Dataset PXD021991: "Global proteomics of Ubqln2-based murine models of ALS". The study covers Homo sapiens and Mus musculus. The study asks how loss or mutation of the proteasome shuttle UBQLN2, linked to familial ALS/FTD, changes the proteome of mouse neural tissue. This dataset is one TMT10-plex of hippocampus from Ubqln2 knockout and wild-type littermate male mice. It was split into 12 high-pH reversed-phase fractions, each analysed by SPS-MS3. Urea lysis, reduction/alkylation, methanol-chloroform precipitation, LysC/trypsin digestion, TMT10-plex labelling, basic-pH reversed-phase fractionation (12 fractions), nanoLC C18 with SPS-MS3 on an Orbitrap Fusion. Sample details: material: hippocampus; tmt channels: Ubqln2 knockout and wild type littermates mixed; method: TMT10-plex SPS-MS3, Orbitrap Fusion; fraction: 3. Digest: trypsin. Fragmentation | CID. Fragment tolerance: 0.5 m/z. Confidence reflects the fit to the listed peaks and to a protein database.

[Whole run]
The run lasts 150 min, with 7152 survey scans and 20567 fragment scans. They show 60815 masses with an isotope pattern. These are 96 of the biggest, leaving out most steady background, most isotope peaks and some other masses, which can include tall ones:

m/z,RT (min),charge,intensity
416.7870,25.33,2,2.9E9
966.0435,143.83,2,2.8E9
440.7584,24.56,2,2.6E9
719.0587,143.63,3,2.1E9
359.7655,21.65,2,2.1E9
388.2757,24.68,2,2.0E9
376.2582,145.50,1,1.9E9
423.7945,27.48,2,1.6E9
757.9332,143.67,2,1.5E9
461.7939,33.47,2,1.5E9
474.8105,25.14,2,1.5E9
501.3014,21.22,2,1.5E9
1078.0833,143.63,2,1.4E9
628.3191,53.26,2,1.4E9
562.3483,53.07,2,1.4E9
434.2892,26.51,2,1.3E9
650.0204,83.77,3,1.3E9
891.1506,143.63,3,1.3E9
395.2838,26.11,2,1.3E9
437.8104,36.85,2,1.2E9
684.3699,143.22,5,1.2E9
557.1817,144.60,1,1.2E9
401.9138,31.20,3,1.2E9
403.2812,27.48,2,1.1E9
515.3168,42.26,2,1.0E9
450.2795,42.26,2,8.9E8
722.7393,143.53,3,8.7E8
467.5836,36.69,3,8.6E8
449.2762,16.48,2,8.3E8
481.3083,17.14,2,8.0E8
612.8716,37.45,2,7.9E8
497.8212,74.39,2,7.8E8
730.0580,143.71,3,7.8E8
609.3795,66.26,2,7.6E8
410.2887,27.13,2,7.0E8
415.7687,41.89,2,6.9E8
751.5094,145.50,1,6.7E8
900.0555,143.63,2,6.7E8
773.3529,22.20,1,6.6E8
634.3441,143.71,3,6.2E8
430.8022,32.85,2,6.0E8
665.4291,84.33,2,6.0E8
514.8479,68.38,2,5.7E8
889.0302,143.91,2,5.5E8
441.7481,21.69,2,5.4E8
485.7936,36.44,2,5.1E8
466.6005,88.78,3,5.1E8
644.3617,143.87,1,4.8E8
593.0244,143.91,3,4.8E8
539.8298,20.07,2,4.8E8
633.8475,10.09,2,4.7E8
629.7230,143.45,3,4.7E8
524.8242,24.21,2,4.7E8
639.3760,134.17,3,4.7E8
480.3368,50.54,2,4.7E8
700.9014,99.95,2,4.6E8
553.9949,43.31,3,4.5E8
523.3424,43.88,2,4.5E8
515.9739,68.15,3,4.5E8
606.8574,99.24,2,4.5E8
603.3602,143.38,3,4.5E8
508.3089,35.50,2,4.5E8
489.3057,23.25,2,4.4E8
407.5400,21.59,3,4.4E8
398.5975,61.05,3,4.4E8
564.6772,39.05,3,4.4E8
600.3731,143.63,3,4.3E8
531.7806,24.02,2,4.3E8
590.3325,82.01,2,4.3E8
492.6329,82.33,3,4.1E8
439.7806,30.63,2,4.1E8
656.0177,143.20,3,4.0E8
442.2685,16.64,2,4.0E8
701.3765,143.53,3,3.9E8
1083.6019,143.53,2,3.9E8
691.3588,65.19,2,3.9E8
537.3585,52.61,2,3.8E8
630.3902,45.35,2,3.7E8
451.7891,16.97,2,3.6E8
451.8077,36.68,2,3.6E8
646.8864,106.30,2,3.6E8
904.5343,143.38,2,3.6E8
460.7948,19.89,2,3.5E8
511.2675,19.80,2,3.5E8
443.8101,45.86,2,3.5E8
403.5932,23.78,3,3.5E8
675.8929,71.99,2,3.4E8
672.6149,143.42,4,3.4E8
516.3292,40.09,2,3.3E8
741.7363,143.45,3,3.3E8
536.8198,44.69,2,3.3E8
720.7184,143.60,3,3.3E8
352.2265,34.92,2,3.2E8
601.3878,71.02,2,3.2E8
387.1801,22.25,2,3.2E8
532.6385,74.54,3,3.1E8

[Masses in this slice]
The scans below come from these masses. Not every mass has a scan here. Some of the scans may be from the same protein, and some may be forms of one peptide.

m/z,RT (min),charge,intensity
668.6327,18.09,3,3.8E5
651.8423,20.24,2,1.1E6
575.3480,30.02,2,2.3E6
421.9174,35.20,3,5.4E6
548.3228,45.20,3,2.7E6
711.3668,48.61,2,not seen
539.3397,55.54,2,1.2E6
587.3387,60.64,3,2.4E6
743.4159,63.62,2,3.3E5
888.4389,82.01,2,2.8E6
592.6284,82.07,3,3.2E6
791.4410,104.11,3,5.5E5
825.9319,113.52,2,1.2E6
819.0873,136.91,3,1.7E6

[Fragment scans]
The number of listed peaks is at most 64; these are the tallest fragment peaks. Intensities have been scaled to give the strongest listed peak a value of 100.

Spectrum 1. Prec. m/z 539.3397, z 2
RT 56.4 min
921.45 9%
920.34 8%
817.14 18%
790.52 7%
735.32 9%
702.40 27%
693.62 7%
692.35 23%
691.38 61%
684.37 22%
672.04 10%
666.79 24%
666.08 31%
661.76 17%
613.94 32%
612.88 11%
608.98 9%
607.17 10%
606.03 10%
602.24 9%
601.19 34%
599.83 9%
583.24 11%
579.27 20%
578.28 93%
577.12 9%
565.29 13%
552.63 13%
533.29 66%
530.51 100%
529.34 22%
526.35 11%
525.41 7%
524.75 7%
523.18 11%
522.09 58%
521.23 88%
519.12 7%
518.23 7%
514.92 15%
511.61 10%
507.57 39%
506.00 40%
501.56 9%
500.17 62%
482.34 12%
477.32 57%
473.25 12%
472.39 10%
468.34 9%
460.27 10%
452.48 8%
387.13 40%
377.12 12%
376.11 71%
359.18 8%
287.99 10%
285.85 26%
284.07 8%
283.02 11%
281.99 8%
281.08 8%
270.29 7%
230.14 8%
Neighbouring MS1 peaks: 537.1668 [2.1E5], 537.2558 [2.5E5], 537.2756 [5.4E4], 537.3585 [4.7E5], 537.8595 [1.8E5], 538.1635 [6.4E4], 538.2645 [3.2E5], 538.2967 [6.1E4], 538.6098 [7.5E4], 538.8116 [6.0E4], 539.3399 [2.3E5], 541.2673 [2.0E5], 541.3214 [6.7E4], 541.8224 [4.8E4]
Explained peaks: 270.29: b3-H2O, 287.99: b3, 376.11: y1, 377.12: y1 isotope, 387.13: b4, 452.48: y6 2+, 460.27: y2-NH3, 477.32: y2, 482.34: b5-H2O, 500.17: b5, 530.51: precursor-H2O 2+, 578.28: y3, 579.27: y3 isotope, 583.24: b6-H2O, 601.19: b6, 602.24: b6 isotope, 684.37: b7-H2O, 691.38: y4, 692.35: y4 isotope, 702.40: b7, 790.52: y5
Putative IDs: {"SSLVITTK[TMT6plex]": 0.99}

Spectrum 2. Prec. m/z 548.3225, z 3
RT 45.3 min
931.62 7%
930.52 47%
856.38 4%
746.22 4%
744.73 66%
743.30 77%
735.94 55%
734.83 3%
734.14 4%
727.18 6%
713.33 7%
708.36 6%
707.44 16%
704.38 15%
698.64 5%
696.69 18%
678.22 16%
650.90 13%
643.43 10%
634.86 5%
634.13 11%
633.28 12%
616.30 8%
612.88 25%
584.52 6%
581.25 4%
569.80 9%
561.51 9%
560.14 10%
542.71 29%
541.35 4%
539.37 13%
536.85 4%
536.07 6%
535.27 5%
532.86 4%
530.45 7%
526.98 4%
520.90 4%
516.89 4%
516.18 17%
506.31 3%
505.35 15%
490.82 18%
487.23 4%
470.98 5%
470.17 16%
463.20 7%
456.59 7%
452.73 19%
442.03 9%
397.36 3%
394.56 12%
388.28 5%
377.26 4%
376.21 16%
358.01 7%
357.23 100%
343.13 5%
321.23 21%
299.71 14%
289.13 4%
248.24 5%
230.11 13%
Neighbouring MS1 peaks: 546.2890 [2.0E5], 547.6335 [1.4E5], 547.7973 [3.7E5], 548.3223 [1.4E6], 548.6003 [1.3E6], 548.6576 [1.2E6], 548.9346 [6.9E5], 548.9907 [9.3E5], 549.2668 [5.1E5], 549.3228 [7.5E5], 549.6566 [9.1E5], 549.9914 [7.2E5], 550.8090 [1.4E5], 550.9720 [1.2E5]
Explained peaks: 299.71: b3 2+, 357.23: b4 2+, 376.21: y1, 377.26: y1 isotope, 470.17: b6 2+, 505.35: y2, 506.31: y2 isotope, 569.80: b8 2+, 616.30: y3-NH3, 633.28: y3, 650.90: y9 2+, 704.38: y4, 713.33: b4, 930.52: y6, 931.62: y6 isotope
Putative IDs: {"[TMT6plex]-IVRDPEAQEK[TMT6plex]": 0.99}

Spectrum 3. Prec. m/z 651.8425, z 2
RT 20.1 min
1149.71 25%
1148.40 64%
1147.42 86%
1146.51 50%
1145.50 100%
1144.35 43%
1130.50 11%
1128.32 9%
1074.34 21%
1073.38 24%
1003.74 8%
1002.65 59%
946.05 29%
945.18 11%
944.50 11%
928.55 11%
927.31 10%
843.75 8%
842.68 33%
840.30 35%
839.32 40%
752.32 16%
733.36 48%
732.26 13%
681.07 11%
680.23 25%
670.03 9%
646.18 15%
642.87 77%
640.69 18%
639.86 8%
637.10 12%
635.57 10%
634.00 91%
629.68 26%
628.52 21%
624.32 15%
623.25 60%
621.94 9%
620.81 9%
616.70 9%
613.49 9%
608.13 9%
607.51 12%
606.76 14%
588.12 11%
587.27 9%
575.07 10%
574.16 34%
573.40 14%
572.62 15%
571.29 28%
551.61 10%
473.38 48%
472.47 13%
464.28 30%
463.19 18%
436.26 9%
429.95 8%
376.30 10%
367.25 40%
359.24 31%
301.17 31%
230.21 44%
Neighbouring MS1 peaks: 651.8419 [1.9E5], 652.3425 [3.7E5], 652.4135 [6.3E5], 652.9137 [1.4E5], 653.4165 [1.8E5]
Explained peaks: 301.17: b1, 376.30: y1, 436.26: a2, 463.19: y2, 464.28: b2, 623.25: y3, 624.32: y3 isotope, 642.87: precursor-H2O 2+, 680.23: b4, 681.07: b4 isotope, 752.32: y4, 839.32: y5, 927.31: b6
Putative IDs: {"[TMT6plex]-AYSEC[Carbamidomethyl]SK[TMT6plex]": 0.99}

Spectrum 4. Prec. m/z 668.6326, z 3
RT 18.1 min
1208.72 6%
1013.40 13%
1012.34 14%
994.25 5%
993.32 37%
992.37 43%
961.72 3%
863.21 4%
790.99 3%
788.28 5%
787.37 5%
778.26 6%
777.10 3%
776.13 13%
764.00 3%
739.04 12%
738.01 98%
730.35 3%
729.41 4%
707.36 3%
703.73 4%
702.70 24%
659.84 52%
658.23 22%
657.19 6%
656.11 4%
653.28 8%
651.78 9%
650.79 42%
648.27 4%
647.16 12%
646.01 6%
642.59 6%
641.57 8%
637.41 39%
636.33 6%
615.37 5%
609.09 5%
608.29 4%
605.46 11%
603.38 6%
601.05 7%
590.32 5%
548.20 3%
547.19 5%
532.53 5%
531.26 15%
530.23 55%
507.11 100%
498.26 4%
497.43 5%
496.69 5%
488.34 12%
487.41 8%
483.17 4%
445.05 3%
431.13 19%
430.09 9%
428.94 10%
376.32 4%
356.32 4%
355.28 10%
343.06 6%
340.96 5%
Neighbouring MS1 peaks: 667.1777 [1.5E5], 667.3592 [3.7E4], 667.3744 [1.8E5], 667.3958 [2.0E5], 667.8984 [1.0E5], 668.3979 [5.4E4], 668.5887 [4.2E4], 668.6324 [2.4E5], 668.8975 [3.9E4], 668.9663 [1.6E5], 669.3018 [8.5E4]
Explained peaks: 507.11: y9 2+, 530.23: y4, 531.26: y4 isotope, 647.16: b4, 648.27: b4 isotope, 658.23: y6, 702.70: b11 2+, 738.01: b12 2+, 776.13: b5, 777.10: b5 isotope, 787.37: y7, 863.21: b6, 992.37: b7, 1012.34: y9
Putative IDs: {"[TMT6plex]-EAC[Carbamidomethyl]GESEPQEGAPEER": 0.99}

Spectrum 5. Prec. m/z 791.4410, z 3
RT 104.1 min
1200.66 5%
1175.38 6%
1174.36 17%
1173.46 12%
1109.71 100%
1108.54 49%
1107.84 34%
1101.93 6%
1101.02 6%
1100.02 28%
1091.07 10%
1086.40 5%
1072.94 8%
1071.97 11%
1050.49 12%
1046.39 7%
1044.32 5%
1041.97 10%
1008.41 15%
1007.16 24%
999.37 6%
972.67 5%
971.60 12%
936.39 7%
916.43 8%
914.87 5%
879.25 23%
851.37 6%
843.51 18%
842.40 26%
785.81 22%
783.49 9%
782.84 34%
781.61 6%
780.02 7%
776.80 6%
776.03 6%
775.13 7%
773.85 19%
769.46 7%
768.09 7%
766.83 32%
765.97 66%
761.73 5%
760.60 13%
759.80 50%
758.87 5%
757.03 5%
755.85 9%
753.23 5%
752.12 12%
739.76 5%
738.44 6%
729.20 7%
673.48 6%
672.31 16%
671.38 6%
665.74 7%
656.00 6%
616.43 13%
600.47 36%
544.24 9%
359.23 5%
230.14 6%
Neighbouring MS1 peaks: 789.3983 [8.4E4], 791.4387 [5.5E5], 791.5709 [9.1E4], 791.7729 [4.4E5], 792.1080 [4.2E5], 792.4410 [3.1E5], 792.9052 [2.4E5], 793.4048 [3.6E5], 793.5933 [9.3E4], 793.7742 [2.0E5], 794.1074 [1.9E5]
Explained peaks: 359.23: b1, 544.24: b3, 600.47: y9 2+, 616.43: y6, 672.31: b4, 673.48: b4 isotope, 729.20: y11 2+, 765.97: b9 2+, 842.40: y8, 843.51: y8 isotope, 879.25: b11 2+, 916.43: b6, 1044.32: b7, 1050.49: b15 2+, 1091.07: b16-NH3 2+ or b16-H2O 2+, 1100.02: b16 2+, 1173.46: b8
Putative IDs: {"[TMT6plex]-EGQQLMQEK[TMT6plex]PELAASVR": 0.99}

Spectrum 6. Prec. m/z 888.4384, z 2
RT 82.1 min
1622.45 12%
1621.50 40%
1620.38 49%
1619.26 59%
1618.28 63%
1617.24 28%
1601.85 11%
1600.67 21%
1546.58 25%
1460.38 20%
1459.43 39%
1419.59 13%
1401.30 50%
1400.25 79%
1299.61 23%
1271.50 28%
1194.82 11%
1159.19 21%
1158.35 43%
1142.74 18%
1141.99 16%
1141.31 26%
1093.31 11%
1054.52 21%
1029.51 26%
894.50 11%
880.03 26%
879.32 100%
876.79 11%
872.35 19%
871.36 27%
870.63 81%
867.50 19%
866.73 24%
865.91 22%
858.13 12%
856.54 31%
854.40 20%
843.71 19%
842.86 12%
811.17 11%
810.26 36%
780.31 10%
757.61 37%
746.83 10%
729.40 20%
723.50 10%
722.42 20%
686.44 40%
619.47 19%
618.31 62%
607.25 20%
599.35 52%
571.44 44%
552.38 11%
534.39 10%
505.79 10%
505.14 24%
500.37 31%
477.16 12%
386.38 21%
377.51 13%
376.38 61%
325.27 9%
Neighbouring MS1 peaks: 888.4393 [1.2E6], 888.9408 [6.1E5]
Explained peaks: 376.38: y1, 377.51: y1 isotope, 477.16: b2, 505.14: y2, 534.39: b3, 571.44: y7 2+, 607.25: a4, 618.31: y3, 619.47: y3 isotope, 722.42: b5, 723.50: b5 isotope, 729.40: y4-H2O, 879.32: precursor-H2O 2+, 894.50: y5, 1029.51: b7, 1054.52: y6, 1141.31: y7, 1158.35: b8, 1159.19: b8 isotope, 1271.50: b9, 1299.61: y9, 1400.25: b10, 1401.30: b10 isotope, 1459.43: y10, 1460.38: y10 isotope
Putative IDs: {"[TMT6plex]-SC[Carbamidomethyl]GTSC[Carbamidomethyl]FELEK[TMT6plex]": 0.99}

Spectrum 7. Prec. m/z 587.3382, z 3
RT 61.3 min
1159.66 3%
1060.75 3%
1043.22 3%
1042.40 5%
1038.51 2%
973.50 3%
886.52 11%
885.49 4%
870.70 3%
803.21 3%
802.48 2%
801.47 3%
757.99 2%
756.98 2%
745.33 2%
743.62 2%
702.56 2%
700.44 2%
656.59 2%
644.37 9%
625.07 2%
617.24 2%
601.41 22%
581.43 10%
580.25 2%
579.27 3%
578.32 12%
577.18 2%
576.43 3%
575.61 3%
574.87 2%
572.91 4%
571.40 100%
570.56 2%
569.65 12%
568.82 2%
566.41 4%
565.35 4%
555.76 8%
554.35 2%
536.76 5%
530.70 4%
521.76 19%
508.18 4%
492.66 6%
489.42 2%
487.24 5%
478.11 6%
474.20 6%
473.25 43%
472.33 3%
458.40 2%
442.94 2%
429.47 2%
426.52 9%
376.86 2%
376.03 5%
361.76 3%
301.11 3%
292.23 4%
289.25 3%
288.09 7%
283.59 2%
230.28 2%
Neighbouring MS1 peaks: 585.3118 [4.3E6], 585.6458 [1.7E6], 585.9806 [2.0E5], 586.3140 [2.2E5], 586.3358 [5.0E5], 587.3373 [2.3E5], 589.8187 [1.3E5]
Explained peaks: 301.11: y3 2+, 472.33: b2, 473.25: y2, 474.20: y2 isotope, 487.24: b7 2+, 521.76: b8-H2O 2+ or y8-H2O 2+, 571.40: b9-H2O 2+, 578.32: y9-H2O 2+, 581.43: precursor-H2O 3+, 601.41: y3, 644.37: b10 2+, 801.47: b5, 973.50: b7, 1159.66: b9
Putative IDs: {"[TMT6plex]-NQDITTASVQPK[TMT6plex]": 0.98}

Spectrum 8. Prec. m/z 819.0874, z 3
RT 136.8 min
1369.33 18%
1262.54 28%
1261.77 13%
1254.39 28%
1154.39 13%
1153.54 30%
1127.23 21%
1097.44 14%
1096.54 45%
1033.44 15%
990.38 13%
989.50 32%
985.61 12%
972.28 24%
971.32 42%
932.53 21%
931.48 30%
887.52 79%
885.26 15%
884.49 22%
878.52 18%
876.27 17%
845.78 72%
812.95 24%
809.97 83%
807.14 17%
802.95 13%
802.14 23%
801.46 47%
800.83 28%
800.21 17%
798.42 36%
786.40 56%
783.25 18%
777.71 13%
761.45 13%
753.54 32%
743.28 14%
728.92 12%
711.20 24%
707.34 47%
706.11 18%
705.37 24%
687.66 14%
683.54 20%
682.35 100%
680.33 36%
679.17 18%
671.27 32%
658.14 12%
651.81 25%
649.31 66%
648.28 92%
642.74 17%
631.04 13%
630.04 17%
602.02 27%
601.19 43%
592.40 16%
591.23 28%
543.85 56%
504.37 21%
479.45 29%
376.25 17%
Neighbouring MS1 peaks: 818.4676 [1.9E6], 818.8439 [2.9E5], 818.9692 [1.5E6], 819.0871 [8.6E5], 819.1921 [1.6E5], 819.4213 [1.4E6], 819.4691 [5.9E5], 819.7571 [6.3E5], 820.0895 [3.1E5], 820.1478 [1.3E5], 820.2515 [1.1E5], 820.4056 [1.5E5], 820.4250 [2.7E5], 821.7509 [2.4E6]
Explained peaks: 479.45: b6 2+, 543.85: b7 2+, 601.19: b8 2+, 651.81: b9 2+, 671.27: b10-H2O 2+, 680.33: b10 2+, 682.35: y6, 683.54: y6 isotope, 707.34: b4, 728.92: b11 2+, 786.40: b12 2+, 878.52: b14-H2O 2+, 884.49: y8, 887.52: b14 2+, 985.61: b16 2+, 1096.54: y10, 1097.44: y10 isotope, 1153.54: y11, 1154.39: y11 isotope
Putative IDs: {"[TMT6plex]-AYGWLHEDTGPDSDPVVIVR": 0.99}

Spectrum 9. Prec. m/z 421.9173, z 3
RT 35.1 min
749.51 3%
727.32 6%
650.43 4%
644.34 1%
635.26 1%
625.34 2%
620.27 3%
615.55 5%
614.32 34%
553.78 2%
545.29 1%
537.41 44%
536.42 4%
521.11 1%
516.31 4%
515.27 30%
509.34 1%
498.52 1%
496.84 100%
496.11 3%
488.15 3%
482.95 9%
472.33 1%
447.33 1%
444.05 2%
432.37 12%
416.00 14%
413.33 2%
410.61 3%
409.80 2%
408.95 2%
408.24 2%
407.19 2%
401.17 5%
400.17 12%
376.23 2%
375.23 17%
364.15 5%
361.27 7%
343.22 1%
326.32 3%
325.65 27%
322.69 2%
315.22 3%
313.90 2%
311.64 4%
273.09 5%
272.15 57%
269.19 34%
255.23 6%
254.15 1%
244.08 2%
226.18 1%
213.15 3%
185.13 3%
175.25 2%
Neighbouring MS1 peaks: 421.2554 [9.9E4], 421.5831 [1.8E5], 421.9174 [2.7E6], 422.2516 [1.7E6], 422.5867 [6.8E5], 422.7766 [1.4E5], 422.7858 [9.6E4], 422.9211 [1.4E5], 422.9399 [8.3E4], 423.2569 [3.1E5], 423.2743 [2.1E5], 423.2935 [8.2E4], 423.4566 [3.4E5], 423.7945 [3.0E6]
Explained peaks: 175.25: y1, 269.19: b3 2+, 272.15: y2, 325.65: b4 2+, 364.15: y6 2+, 375.23: b5 2+, 400.17: b2, 416.00: precursor-H2O 3+, 432.37: b6 2+, 496.84: b7 2+, 515.27: y4, 516.31: y4 isotope, 537.41: b3, 614.32: y5, 650.43: b4, 727.32: y6, 749.51: b5
Putative IDs: {"[TMT6plex]-AVHIVNEPR": 0.99}

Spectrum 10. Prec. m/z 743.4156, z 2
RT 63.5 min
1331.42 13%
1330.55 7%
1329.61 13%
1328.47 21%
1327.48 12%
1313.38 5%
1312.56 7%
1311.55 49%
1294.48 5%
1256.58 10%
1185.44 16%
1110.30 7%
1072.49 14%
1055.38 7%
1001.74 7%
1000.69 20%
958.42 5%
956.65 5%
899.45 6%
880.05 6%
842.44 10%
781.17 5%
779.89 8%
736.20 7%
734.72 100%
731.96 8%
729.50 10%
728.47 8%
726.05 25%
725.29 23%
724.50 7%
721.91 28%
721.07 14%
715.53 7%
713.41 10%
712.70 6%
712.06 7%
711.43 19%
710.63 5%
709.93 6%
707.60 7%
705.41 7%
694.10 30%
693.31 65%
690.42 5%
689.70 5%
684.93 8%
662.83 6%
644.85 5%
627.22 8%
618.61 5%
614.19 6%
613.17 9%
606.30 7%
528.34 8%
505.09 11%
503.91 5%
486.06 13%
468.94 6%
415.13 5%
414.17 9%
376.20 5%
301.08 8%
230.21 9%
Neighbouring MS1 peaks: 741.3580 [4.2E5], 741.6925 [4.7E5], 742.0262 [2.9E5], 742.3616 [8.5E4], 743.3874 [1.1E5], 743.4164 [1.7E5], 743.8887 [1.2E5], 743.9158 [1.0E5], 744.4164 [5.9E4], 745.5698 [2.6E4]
Explained peaks: 301.08: b1, 414.17: b2, 486.06: y4, 528.34: b3, 627.22: y6-NH3, 711.43: b5-H2O, 729.50: b5, 734.72: precursor-H2O 2+, 842.44: b6, 899.45: b7, 958.42: y9, 1000.69: b8, 1001.74: b8 isotope, 1055.38: y10-NH3, 1072.49: y10, 1185.44: y11, 1294.48: b11-NH3, 1311.55: b11, 1312.56: b11 isotope
Putative IDs: {"[TMT6plex]-AINSNLGTPVDR": 0.99}

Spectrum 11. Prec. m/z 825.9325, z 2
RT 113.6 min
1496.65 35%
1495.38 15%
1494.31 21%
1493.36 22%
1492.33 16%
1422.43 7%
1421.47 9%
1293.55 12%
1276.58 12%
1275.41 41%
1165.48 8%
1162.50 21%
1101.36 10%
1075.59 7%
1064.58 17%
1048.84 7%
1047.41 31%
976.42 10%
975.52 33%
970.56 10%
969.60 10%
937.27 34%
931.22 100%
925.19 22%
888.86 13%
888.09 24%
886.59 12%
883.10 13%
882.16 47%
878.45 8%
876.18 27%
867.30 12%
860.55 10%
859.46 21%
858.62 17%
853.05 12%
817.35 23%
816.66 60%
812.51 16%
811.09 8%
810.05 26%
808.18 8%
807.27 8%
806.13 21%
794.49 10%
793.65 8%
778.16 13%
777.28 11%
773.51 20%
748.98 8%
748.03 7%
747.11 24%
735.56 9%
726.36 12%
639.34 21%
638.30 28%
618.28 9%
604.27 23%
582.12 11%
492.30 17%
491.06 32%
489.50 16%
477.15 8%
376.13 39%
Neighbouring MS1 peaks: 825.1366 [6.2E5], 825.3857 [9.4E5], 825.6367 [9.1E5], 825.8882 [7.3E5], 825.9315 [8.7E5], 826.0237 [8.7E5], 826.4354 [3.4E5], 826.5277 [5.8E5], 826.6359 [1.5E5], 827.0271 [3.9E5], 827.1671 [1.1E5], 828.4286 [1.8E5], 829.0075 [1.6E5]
Explained peaks: 376.13: y1, 491.06: y2, 604.27: y3, 618.28: y8 2+, 816.66: precursor-H2O 2+, 1047.41: b7, 1075.59: y7, 1275.41: b9, 1276.58: b9 isotope
Putative IDs: {"[TMT6plex]-EGC[Carbamidomethyl]GIWDIDK[TMT6plex]": 0.95}

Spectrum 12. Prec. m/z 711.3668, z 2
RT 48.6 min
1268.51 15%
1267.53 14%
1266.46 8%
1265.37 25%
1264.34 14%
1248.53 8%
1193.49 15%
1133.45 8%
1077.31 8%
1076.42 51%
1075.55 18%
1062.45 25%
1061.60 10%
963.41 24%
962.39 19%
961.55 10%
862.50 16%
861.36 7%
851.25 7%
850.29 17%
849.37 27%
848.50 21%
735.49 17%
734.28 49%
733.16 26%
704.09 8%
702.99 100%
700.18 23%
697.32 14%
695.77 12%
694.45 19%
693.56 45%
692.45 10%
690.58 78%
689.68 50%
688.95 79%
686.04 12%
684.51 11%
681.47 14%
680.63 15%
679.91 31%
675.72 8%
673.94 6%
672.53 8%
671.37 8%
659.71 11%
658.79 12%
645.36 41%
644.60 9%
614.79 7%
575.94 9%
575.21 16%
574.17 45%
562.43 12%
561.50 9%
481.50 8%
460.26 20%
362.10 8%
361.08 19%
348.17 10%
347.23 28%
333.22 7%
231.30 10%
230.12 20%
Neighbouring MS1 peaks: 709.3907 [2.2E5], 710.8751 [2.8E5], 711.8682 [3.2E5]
Explained peaks: 333.22: a1, 347.23: y3, 361.08: b1, 460.26: b2, 561.50: b3, 574.17: y5, 575.21: y5 isotope, 671.37: y6-H2O, 689.68: y6, 733.16: b5, 848.50: b6, 861.36: y8, 961.55: b7, 962.39: y9, 1061.60: y10, 1075.55: b8
Putative IDs: {"[TMT6plex]-MVTGDN[Deamidated]INTAR": 0.98}

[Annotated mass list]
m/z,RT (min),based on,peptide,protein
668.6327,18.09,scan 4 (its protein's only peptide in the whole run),[TMT6plex]-EAC[Carbamidomethyl]GESEPQEGAPEER,Dop1b (rests on one peptide)
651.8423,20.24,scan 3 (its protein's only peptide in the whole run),[TMT6plex]-AYSEC[Carbamidomethyl]SK[TMT6plex],Fzd3 (rests on one peptide)
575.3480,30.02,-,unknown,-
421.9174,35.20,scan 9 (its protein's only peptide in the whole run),[TMT6plex]-AVHIVNEPR,Ttpal (rests on one peptide)
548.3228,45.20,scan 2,[TMT6plex]-IVRDPEAQEK[TMT6plex],Nwd2
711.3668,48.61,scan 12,[TMT6plex]-MVTGDN[Deamidated]INTAR,Atp2b2 (or a close relative)
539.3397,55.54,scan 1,SSLVITTK[TMT6plex],Kcnab2 (or a close relative)
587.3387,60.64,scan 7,[TMT6plex]-NQDITTASVQPK[TMT6plex],Rbm33
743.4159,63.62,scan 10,[TMT6plex]-AINSNLGTPVDR,Adck5
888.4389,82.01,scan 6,[TMT6plex]-SC[Carbamidomethyl]GTSC[Carbamidomethyl]FELEK[TMT6plex],Pde10a
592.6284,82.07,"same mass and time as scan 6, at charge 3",[TMT6plex]-SC[Carbamidomethyl]GTSC[Carbamidomethyl]FELEK[TMT6plex],Pde10a
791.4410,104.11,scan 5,[TMT6plex]-EGQQLMQEK[TMT6plex]PELAASVR,Sptbn4
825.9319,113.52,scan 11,[TMT6plex]-EGC[Carbamidomethyl]GIWDIDK[TMT6plex],Sptbn4
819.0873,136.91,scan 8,[TMT6plex]-AYGWLHEDTGPDSDPVVIVR,Nwd2

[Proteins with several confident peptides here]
- Scans 2 and 8: 2 peptides of NACHT and WD repeat domain-containing protein 2 (Nwd2, Q6P5U7). These scans cover residues 288-297 and 433-452 of its 1742 residues.
- Scans 5 and 11: 2 peptides of Spectrin beta chain (Sptbn4, Q8VIE5). These scans cover residues 393-402 and 1362-1378 of its 2561 residues.